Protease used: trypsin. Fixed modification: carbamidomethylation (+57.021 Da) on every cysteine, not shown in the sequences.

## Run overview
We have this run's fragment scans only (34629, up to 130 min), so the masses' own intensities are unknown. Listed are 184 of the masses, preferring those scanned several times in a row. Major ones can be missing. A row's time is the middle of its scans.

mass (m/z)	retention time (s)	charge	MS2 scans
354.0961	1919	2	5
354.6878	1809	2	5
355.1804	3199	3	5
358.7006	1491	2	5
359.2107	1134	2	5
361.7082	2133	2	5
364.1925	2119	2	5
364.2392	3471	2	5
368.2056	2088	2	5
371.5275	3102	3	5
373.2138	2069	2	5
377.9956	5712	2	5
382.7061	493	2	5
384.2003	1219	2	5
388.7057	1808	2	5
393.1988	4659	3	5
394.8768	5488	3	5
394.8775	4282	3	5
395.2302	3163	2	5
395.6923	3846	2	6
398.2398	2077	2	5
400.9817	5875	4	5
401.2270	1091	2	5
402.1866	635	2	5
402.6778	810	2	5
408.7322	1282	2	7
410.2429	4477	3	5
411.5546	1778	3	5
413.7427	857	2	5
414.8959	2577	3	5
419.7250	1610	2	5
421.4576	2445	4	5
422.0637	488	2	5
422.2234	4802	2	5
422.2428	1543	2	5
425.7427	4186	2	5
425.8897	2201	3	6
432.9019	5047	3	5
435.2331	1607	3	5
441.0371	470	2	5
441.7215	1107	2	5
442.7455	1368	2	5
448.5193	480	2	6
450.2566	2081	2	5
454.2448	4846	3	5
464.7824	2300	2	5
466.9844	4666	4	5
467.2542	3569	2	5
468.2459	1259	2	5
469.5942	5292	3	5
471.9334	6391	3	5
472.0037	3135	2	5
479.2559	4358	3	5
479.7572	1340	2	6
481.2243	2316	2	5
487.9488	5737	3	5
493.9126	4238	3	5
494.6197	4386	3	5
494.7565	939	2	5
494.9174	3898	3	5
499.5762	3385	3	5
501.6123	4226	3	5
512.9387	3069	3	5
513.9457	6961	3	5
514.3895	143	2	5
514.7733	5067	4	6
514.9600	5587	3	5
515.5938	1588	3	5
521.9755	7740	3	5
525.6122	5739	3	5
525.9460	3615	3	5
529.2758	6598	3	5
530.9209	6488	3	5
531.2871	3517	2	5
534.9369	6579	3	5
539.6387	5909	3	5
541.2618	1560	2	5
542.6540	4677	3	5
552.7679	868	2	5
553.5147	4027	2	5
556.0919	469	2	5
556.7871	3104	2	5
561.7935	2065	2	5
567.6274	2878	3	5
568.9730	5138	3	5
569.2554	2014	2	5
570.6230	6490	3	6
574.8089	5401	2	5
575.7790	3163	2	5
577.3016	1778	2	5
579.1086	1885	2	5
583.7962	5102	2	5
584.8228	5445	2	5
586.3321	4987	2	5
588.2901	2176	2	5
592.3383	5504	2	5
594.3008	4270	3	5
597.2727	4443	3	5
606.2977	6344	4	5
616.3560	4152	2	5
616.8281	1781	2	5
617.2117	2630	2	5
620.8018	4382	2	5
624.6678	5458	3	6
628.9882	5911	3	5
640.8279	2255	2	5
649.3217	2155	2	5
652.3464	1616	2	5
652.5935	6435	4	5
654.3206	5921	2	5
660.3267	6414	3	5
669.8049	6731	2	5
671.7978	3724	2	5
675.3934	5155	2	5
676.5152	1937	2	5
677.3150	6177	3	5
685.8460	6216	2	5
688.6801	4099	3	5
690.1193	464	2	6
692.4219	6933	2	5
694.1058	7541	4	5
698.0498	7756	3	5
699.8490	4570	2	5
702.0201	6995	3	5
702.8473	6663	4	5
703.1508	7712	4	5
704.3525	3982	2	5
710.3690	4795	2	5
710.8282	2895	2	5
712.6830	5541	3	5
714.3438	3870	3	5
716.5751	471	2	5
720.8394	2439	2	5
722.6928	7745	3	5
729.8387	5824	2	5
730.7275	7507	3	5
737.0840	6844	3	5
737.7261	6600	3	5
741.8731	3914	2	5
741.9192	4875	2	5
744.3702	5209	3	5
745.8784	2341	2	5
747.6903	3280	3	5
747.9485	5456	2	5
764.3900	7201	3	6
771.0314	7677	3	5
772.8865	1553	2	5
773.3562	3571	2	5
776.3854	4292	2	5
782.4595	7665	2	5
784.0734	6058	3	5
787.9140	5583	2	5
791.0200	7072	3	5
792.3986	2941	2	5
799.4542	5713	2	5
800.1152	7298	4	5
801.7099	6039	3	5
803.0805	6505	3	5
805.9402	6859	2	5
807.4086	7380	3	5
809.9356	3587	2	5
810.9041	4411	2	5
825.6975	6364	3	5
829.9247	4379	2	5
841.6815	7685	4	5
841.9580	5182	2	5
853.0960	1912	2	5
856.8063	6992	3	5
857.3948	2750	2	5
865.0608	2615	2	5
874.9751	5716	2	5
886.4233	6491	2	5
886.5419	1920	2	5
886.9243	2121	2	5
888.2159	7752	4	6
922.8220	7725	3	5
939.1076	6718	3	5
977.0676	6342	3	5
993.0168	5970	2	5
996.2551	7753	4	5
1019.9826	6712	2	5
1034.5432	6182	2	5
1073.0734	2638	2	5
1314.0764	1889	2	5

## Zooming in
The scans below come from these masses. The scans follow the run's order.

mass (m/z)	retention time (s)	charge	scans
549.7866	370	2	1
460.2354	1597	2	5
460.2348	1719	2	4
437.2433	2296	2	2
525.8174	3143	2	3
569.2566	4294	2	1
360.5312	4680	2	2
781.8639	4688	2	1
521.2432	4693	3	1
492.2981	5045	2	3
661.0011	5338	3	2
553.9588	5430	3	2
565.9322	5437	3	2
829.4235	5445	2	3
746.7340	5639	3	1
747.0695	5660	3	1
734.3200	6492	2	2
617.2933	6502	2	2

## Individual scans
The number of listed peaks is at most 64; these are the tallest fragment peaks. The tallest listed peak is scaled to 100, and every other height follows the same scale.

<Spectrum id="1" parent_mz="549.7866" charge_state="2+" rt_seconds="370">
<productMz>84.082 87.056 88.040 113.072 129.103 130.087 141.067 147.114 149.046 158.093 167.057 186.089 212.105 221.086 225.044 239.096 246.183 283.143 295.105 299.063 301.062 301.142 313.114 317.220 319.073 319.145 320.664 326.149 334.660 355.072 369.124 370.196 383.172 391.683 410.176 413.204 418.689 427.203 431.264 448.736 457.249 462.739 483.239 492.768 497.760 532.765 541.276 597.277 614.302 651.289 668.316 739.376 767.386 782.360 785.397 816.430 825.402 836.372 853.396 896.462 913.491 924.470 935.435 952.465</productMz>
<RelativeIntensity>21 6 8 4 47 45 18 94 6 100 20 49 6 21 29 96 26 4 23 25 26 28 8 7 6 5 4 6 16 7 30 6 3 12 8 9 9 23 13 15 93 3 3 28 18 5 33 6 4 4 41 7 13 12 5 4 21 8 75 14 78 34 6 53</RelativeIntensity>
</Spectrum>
Suggested sequence: NAPNRDNAVK [almost certain, 99%]
Peak assignments:
* 84.082 = imm(K-NH3)
* 87.056 = a1
* 88.040 = imm(D)
* 129.103 = y1-H2O
* 130.087 = y1-NH3
* 147.114 = y1
* 158.093 = a2
* 186.089 = b2
* 212.105 = int PN
* 246.183 = y2
* 283.143 = b3
* 317.220 = y3
* 326.149 = b6-NH3++
* 334.660 = b6++
* 383.172 = b7-NH3++
* 391.683 = b7++
* 418.689 = b8-NH3++
* 427.203 = b8++
* 431.264 = y4
* 448.736 = y8-NH3++
* 457.249 = y8++
* 492.768 = y9++
* 541.276 = p-NH3++
* 597.277 = int PNRDN
* 651.289 = b6-NH3
* 668.316 = b6
* 782.360 = b7
* 816.430 = y7
* 825.402 = a8
* 836.372 = b8-NH3
* 853.396 = b8
* 896.462 = y8-NH3
* 913.491 = y8
* 924.470 = a9
* 935.435 = b9-NH3
* 952.465 = b9

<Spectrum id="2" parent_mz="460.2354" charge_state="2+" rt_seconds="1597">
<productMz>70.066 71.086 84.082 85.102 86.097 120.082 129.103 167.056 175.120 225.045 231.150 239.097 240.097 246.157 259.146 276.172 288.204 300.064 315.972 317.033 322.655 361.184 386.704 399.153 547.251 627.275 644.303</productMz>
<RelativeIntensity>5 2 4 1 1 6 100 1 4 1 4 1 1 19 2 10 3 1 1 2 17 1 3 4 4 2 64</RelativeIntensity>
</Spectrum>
Suggested sequence: FKPGEDAR [almost certain, 99%]
Peak assignments:
* 70.066 = imm(P)
* 84.082 = imm(K-NH3)
* 120.082 = imm(F)
* 175.120 = y1
* 246.157 = y2
* 259.146 = b2-NH3
* 276.172 = b2
* 322.655 = y6++
* 361.184 = y3
* 386.704 = y7++
* 399.153 = int PGED
* 547.251 = y5
* 627.275 = y6-NH3
* 644.303 = y6

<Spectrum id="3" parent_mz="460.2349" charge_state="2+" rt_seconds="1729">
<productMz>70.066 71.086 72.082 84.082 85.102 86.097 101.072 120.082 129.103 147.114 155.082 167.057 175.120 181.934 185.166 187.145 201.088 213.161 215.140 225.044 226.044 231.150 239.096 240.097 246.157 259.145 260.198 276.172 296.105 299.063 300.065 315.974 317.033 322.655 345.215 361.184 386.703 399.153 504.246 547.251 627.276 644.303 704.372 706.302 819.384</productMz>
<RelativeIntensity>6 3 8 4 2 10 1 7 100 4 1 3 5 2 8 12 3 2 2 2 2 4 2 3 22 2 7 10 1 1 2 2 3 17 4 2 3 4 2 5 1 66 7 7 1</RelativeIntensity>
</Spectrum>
Same precursor as scan 2, but 2 min later. Shared peaks include that scan's b2, y1, y2, y3, y5, y6, y6++ and y7++.
Suggested sequence: FKPGEDAR [almost certain, 99%]
Peak assignments:
* 70.066 = imm(P)
* 84.082 = imm(K-NH3)
* 120.082 = imm(F)
* 155.082 = int PG
* 175.120 = y1
* 246.157 = y2
* 259.145 = b2-NH3
* 276.172 = b2
* 322.655 = y6++
* 361.184 = y3
* 386.703 = y7++
* 399.153 = int PGED
* 547.251 = y5
* 627.276 = y6-NH3
* 644.303 = y6

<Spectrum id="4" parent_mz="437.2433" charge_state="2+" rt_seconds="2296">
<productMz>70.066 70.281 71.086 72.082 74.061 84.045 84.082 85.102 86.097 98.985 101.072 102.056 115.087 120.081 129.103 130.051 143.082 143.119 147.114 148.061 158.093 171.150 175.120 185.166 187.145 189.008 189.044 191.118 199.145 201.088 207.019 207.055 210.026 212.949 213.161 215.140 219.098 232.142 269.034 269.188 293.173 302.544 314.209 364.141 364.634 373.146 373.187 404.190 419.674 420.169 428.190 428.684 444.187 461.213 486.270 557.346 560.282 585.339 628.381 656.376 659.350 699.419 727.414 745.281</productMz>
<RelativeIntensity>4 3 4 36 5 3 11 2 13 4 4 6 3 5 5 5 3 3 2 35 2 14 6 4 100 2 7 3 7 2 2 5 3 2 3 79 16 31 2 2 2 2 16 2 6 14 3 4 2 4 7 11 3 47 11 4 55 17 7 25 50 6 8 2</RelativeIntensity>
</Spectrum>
Suggested sequence: TLVVGGDGR [almost certain, 99%]
Peak assignments:
* 72.082 = imm(V)
* 74.061 = a1
* 86.097 = imm(L/I)
* 158.093 = y1-NH3
* 171.150 = int VV-CO
* 175.120 = y1
* 185.166 = int LV-CO
* 187.145 = a2
* 199.145 = int VV
* 213.161 = int LV
* 215.140 = b2
* 232.142 = y2
* 314.209 = b3
* 404.190 = y4
* 444.187 = y5-NH3
* 461.213 = y5
* 560.282 = y6
* 659.350 = y7
Looks chimeric with: RTDLVAAE, 2+, precursor 437.73. Ions: y1 148.061, y2 219.098, b3 373.187, b4 486.270, b5 585.339, b6 656.376, b7 727.414

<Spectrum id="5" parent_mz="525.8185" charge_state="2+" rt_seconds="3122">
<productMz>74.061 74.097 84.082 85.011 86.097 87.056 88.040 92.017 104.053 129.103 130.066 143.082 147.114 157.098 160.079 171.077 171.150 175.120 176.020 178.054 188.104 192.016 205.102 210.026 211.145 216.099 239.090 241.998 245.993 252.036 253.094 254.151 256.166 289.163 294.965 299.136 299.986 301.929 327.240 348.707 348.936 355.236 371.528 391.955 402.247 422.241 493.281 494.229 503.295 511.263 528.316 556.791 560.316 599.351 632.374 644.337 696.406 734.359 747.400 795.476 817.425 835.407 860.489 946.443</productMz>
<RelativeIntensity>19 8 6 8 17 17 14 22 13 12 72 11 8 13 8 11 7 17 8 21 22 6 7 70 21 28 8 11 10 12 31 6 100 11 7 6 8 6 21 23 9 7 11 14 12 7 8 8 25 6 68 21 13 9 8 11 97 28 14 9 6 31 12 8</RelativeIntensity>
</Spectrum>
Suggested sequence: VGVVPAPGVAGK [almost certain, 99%]
Peak assignments:
* 84.082 = imm(K-NH3)
* 129.103 = a2
* 147.114 = y1
* 157.098 = b2
* 254.151 = int PGV
* 256.166 = b3
* 327.240 = a4
* 348.707 = y8++
* 355.236 = b4
* 422.241 = int PAPGV
* 493.281 = int PAPGVA
* 528.316 = y6
* 599.351 = y7
* 696.406 = y8
* 795.476 = y9

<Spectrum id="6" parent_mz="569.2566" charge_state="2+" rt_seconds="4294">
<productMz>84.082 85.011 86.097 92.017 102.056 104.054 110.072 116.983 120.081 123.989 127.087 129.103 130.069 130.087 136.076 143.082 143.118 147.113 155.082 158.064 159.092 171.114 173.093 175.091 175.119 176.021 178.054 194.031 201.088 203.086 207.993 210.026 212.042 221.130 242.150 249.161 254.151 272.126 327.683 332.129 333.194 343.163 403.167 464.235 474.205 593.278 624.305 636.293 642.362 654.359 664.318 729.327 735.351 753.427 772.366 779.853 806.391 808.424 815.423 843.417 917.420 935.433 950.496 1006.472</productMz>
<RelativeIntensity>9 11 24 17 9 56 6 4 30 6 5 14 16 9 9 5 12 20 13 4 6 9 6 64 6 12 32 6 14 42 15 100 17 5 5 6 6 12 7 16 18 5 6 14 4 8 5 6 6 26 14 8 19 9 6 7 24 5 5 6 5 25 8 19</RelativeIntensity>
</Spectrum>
Suggested sequence: MAEAAAEMWK [almost certain, 99%]
Peak assignments:
* 84.082 = imm(K-NH3)
* 102.056 = imm(E)
* 104.054 = imm(M)
* 129.103 = y1-H2O
* 130.087 = y1-NH3
* 147.113 = y1
* 159.092 = imm(W)
* 175.091 = a2
* 203.086 = b2
* 272.126 = int AEA
* 332.129 = b3
* 333.194 = y2
* 343.163 = int AEAA
* 403.167 = b4
* 464.235 = y3
* 474.205 = b5
* 593.278 = y4
* 664.318 = y5
* 735.351 = y6
* 806.391 = y7
* 917.420 = y8-H2O
* 935.433 = y8
* 1006.472 = y9

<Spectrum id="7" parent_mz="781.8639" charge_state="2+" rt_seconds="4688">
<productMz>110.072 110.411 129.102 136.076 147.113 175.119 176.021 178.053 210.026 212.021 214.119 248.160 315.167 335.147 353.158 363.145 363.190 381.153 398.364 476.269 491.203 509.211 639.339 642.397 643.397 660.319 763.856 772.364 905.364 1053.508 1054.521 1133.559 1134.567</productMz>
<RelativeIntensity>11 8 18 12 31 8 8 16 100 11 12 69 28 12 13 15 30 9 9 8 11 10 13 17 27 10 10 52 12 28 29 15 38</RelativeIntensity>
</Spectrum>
Suggested sequence: EGGHQGIEDYLDTK isolated at M+1 [almost certain, 99%]
Peak assignments:
* 110.072 = imm(H)
* 129.102 = y1-H2O
* 136.076 = imm(Y)
* 147.113 = y1
* 248.160 = y2
* 353.158 = a4
* 363.145 = b4-H2O
* 363.190 = y3
* 381.153 = b4
* 476.269 = y4
* 491.203 = b5-H2O
* 509.211 = b5
* 639.339 = y5
* 772.364 = p-H2O++
* 905.364 = b9-H2O
* 1053.508 = y9

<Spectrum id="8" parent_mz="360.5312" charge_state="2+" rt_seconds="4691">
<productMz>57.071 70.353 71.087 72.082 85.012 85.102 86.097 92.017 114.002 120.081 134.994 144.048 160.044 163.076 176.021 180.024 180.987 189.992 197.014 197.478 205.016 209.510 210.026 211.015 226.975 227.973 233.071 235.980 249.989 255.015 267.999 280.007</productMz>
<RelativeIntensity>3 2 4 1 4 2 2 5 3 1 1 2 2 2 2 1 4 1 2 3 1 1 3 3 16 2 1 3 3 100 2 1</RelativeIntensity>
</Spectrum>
Suggested sequence: unknown

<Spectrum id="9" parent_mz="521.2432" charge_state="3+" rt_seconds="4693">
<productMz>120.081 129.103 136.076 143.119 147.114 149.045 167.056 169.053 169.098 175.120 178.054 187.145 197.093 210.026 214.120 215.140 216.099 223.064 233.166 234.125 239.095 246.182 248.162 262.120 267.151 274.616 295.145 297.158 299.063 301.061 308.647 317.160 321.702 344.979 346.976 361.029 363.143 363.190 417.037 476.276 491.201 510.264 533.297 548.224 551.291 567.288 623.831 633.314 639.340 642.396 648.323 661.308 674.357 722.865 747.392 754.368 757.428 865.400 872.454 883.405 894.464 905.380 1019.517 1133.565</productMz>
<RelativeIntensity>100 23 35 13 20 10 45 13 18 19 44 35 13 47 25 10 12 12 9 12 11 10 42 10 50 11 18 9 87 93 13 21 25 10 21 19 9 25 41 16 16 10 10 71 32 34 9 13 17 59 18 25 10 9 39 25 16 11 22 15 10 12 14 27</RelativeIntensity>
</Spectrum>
Suggested sequence: EGGHQGIEDYLDTK [almost certain, 99%]
Peak assignments:
* 129.103 = y1-H2O
* 136.076 = imm(Y)
* 147.114 = y1
* 216.099 = a3
* 248.162 = y2
* 274.616 = b6-H2O++
* 363.143 = b4-H2O
* 363.190 = y3
* 476.276 = y4
* 491.201 = b5-H2O
* 548.224 = b6-H2O
* 639.340 = y5
* 661.308 = b7-H2O
* 754.368 = y6
* 865.400 = y7-H2O
* 883.405 = y7
* 905.380 = b9-H2O
Looks chimeric with: VNTINFDDPEKIR, 3+, precursor 520.94. Ions: y1 175.120, b2 214.120, y5 642.396, y6 757.428, y7 872.454, y8 1019.517, y9 1133.565

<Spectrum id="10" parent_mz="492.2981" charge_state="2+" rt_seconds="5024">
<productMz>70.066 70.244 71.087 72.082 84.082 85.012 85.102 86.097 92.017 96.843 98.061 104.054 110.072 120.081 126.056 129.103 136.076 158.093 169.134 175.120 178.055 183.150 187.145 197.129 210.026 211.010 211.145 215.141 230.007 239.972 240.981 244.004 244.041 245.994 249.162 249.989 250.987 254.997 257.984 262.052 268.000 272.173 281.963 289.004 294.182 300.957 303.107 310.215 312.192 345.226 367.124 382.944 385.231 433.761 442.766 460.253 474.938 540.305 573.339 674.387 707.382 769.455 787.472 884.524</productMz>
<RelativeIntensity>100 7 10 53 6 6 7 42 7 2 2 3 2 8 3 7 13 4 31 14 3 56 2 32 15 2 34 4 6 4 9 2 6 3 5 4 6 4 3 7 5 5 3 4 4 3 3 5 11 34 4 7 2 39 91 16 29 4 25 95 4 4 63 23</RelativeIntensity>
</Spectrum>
Suggested sequence: VPLTLDGLR [almost certain, 99%]
Peak assignments:
* 70.066 = imm(P)
* 72.082 = imm(V)
* 86.097 = imm(L/I)
* 158.093 = y1-NH3
* 169.134 = a2
* 175.120 = y1
* 183.150 = int PL-CO
* 187.145 = int LT-CO
* 197.129 = b2
* 211.145 = int PL
* 215.141 = int LT
* 294.182 = int PLT-H2O
* 310.215 = b3
* 312.192 = int PLT
* 345.226 = y3
* 385.231 = y7-H2O++
* 433.761 = y8-H2O++
* 442.766 = y8++
* 460.253 = y4
* 540.305 = int PLTLD
* 573.339 = y5
* 674.387 = y6
* 769.455 = y7-H2O
* 787.472 = y7
* 884.524 = y8

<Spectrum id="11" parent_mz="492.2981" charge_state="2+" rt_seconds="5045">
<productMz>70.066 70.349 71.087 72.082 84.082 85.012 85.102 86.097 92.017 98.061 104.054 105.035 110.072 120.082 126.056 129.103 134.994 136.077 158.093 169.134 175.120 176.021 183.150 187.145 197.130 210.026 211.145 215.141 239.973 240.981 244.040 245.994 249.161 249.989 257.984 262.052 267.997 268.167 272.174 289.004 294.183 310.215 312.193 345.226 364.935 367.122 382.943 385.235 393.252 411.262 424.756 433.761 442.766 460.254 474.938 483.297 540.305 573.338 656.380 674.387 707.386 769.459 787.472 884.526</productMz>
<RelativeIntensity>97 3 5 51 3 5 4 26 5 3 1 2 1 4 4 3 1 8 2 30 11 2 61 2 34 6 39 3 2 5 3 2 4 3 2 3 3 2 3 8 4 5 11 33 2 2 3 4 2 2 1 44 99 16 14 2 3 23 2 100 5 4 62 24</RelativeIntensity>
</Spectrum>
Same precursor as scan 10 and at about the same time. The peaks in common include scan 10's y1, y3, y4, y5, y6, y7, y8 and y8++.
Suggested sequence: VPLTLDGLR [almost certain, 99%]
Peak assignments:
* 70.066 = imm(P)
* 72.082 = imm(V)
* 86.097 = imm(L/I)
* 158.093 = y1-NH3
* 169.134 = a2
* 175.120 = y1
* 183.150 = int PL-CO
* 187.145 = int LT-CO
* 197.130 = b2
* 211.145 = int PL
* 215.141 = int LT
* 294.183 = int PLT-H2O
* 310.215 = b3
* 312.193 = int PLT
* 345.226 = y3
* 385.235 = y7-H2O++
* 393.252 = b4-H2O
* 411.262 = b4
* 433.761 = y8-H2O++
* 442.766 = y8++
* 460.254 = y4
* 483.297 = p-H2O++
* 540.305 = int PLTLD
* 573.338 = y5
* 656.380 = y6-H2O
* 674.387 = y6
* 769.459 = y7-H2O
* 787.472 = y7
* 884.526 = y8

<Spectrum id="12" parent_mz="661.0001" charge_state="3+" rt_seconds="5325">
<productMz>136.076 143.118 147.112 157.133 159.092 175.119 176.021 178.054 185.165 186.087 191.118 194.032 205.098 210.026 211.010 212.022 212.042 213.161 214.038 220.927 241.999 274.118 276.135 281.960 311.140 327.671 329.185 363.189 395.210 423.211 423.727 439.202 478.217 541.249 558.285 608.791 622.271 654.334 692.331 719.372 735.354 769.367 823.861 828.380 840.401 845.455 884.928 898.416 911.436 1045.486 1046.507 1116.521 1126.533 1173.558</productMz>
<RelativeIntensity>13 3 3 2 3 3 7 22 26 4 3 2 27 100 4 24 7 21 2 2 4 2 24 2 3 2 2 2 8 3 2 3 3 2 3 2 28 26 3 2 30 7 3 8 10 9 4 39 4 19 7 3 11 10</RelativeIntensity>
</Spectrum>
Suggested sequence: LVISWANASQAADPASHSR [highly likely, 90%]
Peak assignments:
* 159.092 = imm(W)
* 175.119 = y1
* 185.165 = a2
* 213.161 = b2
* 327.671 = y6++
* 654.334 = y6
* 769.367 = y7
* 828.380 = y16++
* 840.401 = y8
* 884.928 = y17++
* 911.436 = y9
* 1126.533 = y11

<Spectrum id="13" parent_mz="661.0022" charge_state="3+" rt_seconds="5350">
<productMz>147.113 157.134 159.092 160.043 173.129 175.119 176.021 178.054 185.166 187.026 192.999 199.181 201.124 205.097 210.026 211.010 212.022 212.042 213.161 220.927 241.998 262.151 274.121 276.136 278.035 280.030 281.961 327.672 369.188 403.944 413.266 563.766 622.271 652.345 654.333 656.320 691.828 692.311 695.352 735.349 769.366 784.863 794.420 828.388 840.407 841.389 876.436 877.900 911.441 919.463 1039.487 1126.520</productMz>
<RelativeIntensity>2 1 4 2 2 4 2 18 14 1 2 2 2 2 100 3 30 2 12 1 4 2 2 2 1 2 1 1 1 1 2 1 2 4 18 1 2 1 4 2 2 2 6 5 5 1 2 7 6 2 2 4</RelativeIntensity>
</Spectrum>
The same precursor as scan 12 and at about the same time. Recurring here: that scan's y1, y6, y6++, y7, y8, y9, y11 and y16++.
Suggested sequence: LVISWANASQAADPASHSR [almost certain, 99%]
Peak assignments:
* 159.092 = imm(W)
* 175.119 = y1
* 185.166 = a2
* 213.161 = b2
* 262.151 = y2
* 327.672 = y6++
* 563.766 = y11++
* 654.333 = y6
* 691.828 = y14++
* 769.366 = y7
* 784.863 = y15++
* 828.388 = y16++
* 840.407 = y8
* 911.441 = y9
* 1039.487 = y10
* 1126.520 = y11

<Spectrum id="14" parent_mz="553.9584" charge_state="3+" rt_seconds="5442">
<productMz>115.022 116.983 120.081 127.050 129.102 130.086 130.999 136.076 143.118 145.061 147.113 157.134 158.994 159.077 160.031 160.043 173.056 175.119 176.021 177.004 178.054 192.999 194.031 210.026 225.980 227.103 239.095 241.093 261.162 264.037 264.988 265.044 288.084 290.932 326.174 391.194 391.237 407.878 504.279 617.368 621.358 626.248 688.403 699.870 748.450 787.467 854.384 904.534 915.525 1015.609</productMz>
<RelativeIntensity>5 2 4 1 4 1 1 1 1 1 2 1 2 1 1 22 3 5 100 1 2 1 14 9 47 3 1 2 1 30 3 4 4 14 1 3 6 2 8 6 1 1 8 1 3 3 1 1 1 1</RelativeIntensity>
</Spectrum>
Suggested sequence: GDTGSPEVQVAILSER isolated at M+2 [highly likely, 90%]
Peak assignments:
* 145.061 = a2
* 173.056 = b2
* 175.119 = y1
* 391.194 = y3
* 504.279 = y4
* 617.368 = y5
* 626.248 = b7-H2O
* 688.403 = y6
* 787.467 = y7
* 915.525 = y8

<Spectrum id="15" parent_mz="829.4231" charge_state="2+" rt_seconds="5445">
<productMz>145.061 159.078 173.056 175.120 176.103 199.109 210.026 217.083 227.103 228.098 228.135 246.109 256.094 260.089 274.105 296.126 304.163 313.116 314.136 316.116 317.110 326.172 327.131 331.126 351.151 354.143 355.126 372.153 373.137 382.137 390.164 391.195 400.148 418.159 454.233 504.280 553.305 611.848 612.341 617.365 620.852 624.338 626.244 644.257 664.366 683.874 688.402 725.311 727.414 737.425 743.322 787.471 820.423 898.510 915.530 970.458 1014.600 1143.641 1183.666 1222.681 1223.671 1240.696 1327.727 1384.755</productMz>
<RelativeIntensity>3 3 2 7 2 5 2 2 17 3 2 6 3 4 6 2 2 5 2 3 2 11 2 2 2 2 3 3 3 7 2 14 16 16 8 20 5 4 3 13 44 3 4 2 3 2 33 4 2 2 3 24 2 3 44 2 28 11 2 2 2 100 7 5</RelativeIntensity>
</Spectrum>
Suggested sequence: GDTGSPEVQVAILSER [almost certain, 99%]
Peak assignments:
* 145.061 = a2
* 159.078 = int TG
* 173.056 = b2
* 175.120 = y1
* 199.109 = int PE-CO
* 217.083 = int DT
* 227.103 = int PE
* 228.135 = int VQ
* 246.109 = a3
* 256.094 = b3-H2O
* 274.105 = b3
* 296.126 = int SPE-H2O
* 304.163 = y2
* 313.116 = b4-H2O
* 314.136 = int SPE
* 326.172 = int PEV
* 331.126 = b4
* 390.164 = a5
* 391.195 = y3
* 400.148 = b5-H2O
* 418.159 = b5
* 454.233 = int PEVQ
* 504.280 = y4
* 553.305 = int PEVQV
* 611.848 = y11-H2O++
* 612.341 = y11-NH3++
* 617.365 = y5
* 620.852 = y11++
* 624.338 = int PEVQVA
* 626.244 = b7-H2O
* 644.257 = b7
* 664.366 = y12++
* 683.874 = y13-H2O++
* 688.402 = y6
* 725.311 = b8-H2O
* 743.322 = b8
* 787.471 = y7
* 820.423 = p-H2O++
* 898.510 = y8-NH3
* 915.530 = y8
* 970.458 = b10
* 1014.600 = y9
* 1143.641 = y10
* 1222.681 = y11-H2O
* 1223.671 = y11-NH3
* 1240.696 = y11
* 1327.727 = y12
* 1384.755 = y13

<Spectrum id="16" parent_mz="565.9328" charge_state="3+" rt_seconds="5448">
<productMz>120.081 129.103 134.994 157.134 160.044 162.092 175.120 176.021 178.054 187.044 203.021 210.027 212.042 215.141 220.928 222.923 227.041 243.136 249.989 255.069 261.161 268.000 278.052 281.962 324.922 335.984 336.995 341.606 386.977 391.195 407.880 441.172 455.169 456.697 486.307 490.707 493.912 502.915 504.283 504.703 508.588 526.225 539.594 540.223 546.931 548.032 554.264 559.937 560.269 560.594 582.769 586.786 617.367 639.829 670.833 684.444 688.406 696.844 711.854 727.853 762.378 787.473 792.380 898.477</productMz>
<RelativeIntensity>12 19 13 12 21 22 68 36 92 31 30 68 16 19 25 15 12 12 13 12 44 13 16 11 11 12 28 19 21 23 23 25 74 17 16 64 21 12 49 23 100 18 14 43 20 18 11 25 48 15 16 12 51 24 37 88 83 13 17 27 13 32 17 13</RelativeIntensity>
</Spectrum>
Relative to scan 15, the neutral mass is about 37.94 Da heavier. Recurring here: that scan's y1, y3, y4, y5, y6 and y7. Moved by the same mass, divided by the ion's charge: scan 15's y11++ to 639.829.
Suggested sequence: GDTGSPEVQVAILSER with a calcium ion in place of two protons (+37.947 Da) (unlocalised) [highly likely, 90%]
Peak assignments:
* 175.120 = y1
* 391.195 = y3
* 504.283 = y4
* 508.588 = y14+++
* 546.931 = y15+++
* 559.937 = p-H2O+++
* 560.269 = p-NH3+++
* 617.367 = y5
* 639.829 = y11++
* 688.406 = y6
* 711.854 = y13++
* 762.378 = y14++
* 787.473 = y7

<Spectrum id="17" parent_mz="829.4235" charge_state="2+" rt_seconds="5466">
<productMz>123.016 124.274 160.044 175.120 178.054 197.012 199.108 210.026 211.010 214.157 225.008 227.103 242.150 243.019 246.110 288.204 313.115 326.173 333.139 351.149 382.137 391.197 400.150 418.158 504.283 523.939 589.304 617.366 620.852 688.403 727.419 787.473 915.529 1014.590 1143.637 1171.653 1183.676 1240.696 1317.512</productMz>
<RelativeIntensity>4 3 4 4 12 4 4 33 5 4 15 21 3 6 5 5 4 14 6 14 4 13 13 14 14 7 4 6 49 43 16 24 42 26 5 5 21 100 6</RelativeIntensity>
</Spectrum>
Same precursor as scan 15 and at about the same time. Recurring here: that scan's y5, y6, y7, y8, y9, y10, y11 and y11++.
Suggested sequence: GDTGSPEVQVAILSER [almost certain, 99%]
Peak assignments:
* 175.120 = y1
* 199.108 = int PE-CO
* 227.103 = int PE
* 246.110 = a3
* 313.115 = b4-H2O
* 326.173 = int PEV
* 391.197 = y3
* 400.150 = b5-H2O
* 418.158 = b5
* 504.283 = y4
* 617.366 = y5
* 620.852 = y11++
* 688.403 = y6
* 787.473 = y7
* 915.529 = y8
* 1014.590 = y9
* 1143.637 = y10
* 1240.696 = y11

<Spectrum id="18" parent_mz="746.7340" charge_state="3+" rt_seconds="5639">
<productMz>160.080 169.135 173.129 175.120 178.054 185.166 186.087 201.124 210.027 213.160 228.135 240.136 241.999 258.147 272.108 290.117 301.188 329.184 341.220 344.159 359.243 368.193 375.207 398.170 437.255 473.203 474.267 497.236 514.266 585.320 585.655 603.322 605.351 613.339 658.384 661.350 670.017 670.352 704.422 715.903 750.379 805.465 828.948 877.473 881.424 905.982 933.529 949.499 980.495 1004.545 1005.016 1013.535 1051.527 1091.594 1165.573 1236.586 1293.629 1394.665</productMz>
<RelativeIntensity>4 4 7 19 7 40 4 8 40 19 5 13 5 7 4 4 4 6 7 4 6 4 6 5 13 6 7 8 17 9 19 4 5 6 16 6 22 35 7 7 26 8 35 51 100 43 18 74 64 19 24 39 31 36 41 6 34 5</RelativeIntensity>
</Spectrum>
Suggested sequence: IVQSGPPEDIVLRPANDYVR [highly likely, 90%]
Peak assignments:
* 175.120 = y1
* 185.166 = a2
* 213.160 = b2
* 341.220 = b3
* 398.170 = int PAND
* 437.255 = y3
* 658.384 = y11++
* 715.903 = y12++
* 828.948 = y14++
* 877.473 = y15++
* 905.982 = y16++
* 949.499 = y17++
* 1005.016 = y18-NH3++
* 1013.535 = y18++
Looks chimeric with: VTGANAVMFEDLAR, 2+, precursor 747.37. Ions: b2 201.124, b3 258.147, b4 329.184, y3 359.243, b6 514.266, b7 613.339, y7 881.424, y8 980.495, y9 1051.527, y10 1165.573, y12 1293.629

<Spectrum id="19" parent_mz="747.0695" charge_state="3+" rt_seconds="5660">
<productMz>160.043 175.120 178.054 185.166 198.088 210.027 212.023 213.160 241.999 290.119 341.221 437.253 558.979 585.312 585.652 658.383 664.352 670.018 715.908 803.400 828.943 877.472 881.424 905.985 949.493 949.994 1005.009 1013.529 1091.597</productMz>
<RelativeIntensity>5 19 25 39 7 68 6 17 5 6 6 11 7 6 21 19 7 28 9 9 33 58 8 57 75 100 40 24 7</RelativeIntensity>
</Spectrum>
Suggested sequence: IVQSGPPEDIVLRPANDYVR isolated at M+1 [highly likely, 90%]
Peak assignments:
* 175.120 = y1
* 185.166 = a2
* 213.160 = b2
* 341.221 = b3
* 437.253 = y3
* 658.383 = y11++
* 828.943 = y14++
* 877.472 = y15++
* 905.985 = y16++
* 949.493 = y17++
* 949.994 = y17++ M+1
* 1005.009 = y18-NH3++
* 1013.529 = y18++

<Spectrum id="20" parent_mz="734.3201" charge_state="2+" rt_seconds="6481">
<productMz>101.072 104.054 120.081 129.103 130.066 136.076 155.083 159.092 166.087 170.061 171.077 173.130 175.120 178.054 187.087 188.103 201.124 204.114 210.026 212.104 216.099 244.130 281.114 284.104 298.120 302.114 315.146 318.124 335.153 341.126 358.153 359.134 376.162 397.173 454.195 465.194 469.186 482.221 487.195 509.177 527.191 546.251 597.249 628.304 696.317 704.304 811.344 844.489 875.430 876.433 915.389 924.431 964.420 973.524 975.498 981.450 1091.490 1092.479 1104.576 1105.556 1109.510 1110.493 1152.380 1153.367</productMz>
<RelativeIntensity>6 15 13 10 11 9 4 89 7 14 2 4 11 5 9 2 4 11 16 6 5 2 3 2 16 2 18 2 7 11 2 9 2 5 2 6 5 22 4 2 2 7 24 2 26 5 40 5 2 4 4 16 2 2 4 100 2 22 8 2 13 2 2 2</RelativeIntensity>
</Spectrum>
Suggested sequence: GDWQGLDVDFCR [almost certain, 99%]
Peak assignments:
* 101.072 = imm(Q)
* 120.081 = imm(F)
* 159.092 = imm(W)
* 175.120 = y1
* 302.114 = int DW
* 315.146 = int WQ
* 318.124 = y2-NH3
* 335.153 = y2
* 341.126 = b3-H2O
* 359.134 = b3
* 397.173 = y6-H2O++
* 465.194 = y3-NH3
* 469.186 = b4-H2O
* 482.221 = y3
* 487.195 = b4
* 527.191 = b5-NH3
* 546.251 = y9-H2O++
* 597.249 = y4
* 696.317 = y5
* 811.344 = y6
* 924.431 = y7
* 964.420 = y8-NH3
* 981.450 = y8
* 1091.490 = y9-H2O
* 1092.479 = y9-NH3
* 1109.510 = y9

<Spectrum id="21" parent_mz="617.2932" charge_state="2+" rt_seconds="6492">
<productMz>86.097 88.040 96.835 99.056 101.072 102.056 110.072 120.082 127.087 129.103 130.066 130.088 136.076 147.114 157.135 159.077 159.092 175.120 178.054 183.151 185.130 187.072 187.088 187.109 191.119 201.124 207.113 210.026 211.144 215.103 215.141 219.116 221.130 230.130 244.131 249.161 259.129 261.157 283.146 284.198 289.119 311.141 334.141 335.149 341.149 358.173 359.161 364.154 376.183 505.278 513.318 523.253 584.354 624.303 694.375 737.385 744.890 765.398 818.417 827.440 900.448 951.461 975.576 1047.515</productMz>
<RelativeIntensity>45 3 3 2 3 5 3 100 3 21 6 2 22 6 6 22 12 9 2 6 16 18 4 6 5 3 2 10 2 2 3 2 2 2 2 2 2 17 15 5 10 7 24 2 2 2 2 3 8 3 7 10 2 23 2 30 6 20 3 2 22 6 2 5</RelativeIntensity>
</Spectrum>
Suggested sequence: DAFYLTFDNK [highly likely, 90%]; else DAFYITFDNK [less likely, 10%]
The sequence fits with Ile and with Leu.
Peak assignments for the first candidate:
* 86.097 = imm(L/I)
* 88.040 = a1
* 120.082 = imm(F)
* 129.103 = y1-H2O
* 130.088 = y1-NH3
* 136.076 = imm(Y)
* 147.114 = y1
* 159.077 = a2
* 187.072 = b2
* 191.119 = int AF-CO
* 215.141 = int LT
* 219.116 = int AF
* 244.131 = y2-NH3
* 261.157 = y2
* 283.146 = int FY-CO
* 311.141 = int FY
* 334.141 = b3
* 358.173 = y3-H2O
* 359.161 = y3-NH3
* 364.154 = int TFD
* 376.183 = y3
* 523.253 = y4
* 624.303 = y5
* 737.385 = y6
* 900.448 = y7
* 1047.515 = y8

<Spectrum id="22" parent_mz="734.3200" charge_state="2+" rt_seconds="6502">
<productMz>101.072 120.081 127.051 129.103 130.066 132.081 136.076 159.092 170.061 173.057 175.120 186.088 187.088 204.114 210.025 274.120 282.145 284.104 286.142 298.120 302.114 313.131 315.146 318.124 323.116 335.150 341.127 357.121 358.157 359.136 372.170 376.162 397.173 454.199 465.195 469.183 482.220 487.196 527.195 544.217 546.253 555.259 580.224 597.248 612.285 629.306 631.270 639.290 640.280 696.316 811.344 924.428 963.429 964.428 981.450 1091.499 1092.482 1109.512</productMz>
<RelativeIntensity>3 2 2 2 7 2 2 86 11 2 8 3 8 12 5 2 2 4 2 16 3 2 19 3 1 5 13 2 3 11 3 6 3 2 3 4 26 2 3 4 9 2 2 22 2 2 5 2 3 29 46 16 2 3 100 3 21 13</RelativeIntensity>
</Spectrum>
The same precursor as scan 20 and at about the same time. Recurring here: scan 20's y2, y3, y4, y5, y6, y7, y8 and y9.
Suggested sequence: GDWQGLDVDFCR [almost certain, 99%]
Peak assignments:
* 101.072 = imm(Q)
* 120.081 = imm(F)
* 159.092 = imm(W)
* 173.057 = b2
* 175.120 = y1
* 186.088 = int QG
* 274.120 = int DW-CO
* 286.142 = int GLD
* 302.114 = int DW
* 315.146 = int WQ
* 318.124 = y2-NH3
* 335.150 = y2
* 341.127 = b3-H2O
* 359.136 = b3
* 372.170 = int WQG
* 397.173 = y6-H2O++
* 465.195 = y3-NH3
* 469.183 = b4-H2O
* 482.220 = y3
* 487.196 = b4
* 527.195 = b5-NH3
* 544.217 = b5
* 546.253 = y9-H2O++
* 555.259 = y9++
* 580.224 = y4-NH3
* 597.248 = y4
* 639.290 = b6-H2O
* 640.280 = b6-NH3
* 696.316 = y5
* 811.344 = y6
* 924.428 = y7
* 964.428 = y8-NH3
* 981.450 = y8
* 1091.499 = y9-H2O
* 1092.482 = y9-NH3
* 1109.512 = y9

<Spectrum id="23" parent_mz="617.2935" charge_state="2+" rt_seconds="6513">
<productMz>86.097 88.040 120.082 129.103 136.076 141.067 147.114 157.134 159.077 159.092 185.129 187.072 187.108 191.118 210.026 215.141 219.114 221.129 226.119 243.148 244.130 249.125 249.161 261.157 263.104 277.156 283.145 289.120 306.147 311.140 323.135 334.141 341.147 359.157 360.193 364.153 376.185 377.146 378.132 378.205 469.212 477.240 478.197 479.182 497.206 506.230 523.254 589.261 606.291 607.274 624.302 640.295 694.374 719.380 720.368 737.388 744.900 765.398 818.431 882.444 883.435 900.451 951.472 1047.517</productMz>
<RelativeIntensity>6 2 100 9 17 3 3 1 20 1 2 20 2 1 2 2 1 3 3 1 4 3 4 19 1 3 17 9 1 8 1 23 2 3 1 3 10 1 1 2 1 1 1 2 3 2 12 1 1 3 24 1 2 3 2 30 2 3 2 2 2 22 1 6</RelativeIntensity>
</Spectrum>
Same precursor as scan 21 and at about the same time. Shared peaks include that scan's y1, y2, y3, y4, y5, y6, y7 and y8.
Suggested sequence: DAFYLTFDNK [highly likely, 90%]; else DAFYITFDNK [less likely, 10%]
The sequence fits with Ile and with Leu.
Peak assignments for the first candidate:
* 86.097 = imm(L/I)
* 88.040 = a1
* 120.082 = imm(F)
* 129.103 = y1-H2O
* 136.076 = imm(Y)
* 147.114 = y1
* 159.077 = a2
* 187.072 = b2
* 191.118 = int AF-CO
* 215.141 = int LT
* 219.114 = int AF
* 221.129 = int TF-CO
* 243.148 = y2-H2O
* 244.130 = y2-NH3
* 249.125 = int TF
* 249.161 = int YL-CO
* 261.157 = y2
* 263.104 = int FD
* 277.156 = int YL
* 283.145 = int FY-CO
* 306.147 = a3
* 311.140 = int FY
* 334.141 = b3
* 359.157 = y3-NH3
* 360.193 = y6-H2O++
* 364.153 = int TFD
* 376.185 = y3
* 377.146 = int FDN
* 378.205 = int YLT
* 469.212 = a4
* 477.240 = int LTFD
* 478.197 = int TFDN
* 497.206 = b4
* 506.230 = y4-NH3
* 523.254 = y4
* 606.291 = y5-H2O
* 607.274 = y5-NH3
* 624.302 = y5
* 719.380 = y6-H2O
* 737.388 = y6
* 882.444 = y7-H2O
* 900.451 = y7
* 1047.517 = y8

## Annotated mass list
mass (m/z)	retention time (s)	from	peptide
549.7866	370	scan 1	NAPNRDNAVK
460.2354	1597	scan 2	FKPGEDAR
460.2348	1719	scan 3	FKPGEDAR
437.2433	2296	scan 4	TLVVGGDGR
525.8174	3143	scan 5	VGVVPAPGVAGK
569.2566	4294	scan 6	MAEAAAEMWK
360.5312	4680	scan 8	no label
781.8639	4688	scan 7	EGGHQGIEDYLDTK isolated at M+1
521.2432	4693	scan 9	EGGHQGIEDYLDTK
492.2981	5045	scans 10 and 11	VPLTLDGLR
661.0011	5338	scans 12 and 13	LVISWANASQAADPASHSR
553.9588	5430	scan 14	GDTGSPEVQVAILSER isolated at M+2
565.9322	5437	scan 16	GDTGSPEVQVAILSER with a calcium ion in place of two protons (+37.947 Da) (unlocalised)
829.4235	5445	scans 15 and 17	GDTGSPEVQVAILSER
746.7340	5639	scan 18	IVQSGPPEDIVLRPANDYVR
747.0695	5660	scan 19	IVQSGPPEDIVLRPANDYVR isolated at M+1
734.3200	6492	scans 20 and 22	GDWQGLDVDFCR
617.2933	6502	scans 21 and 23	DAFYLTFDNK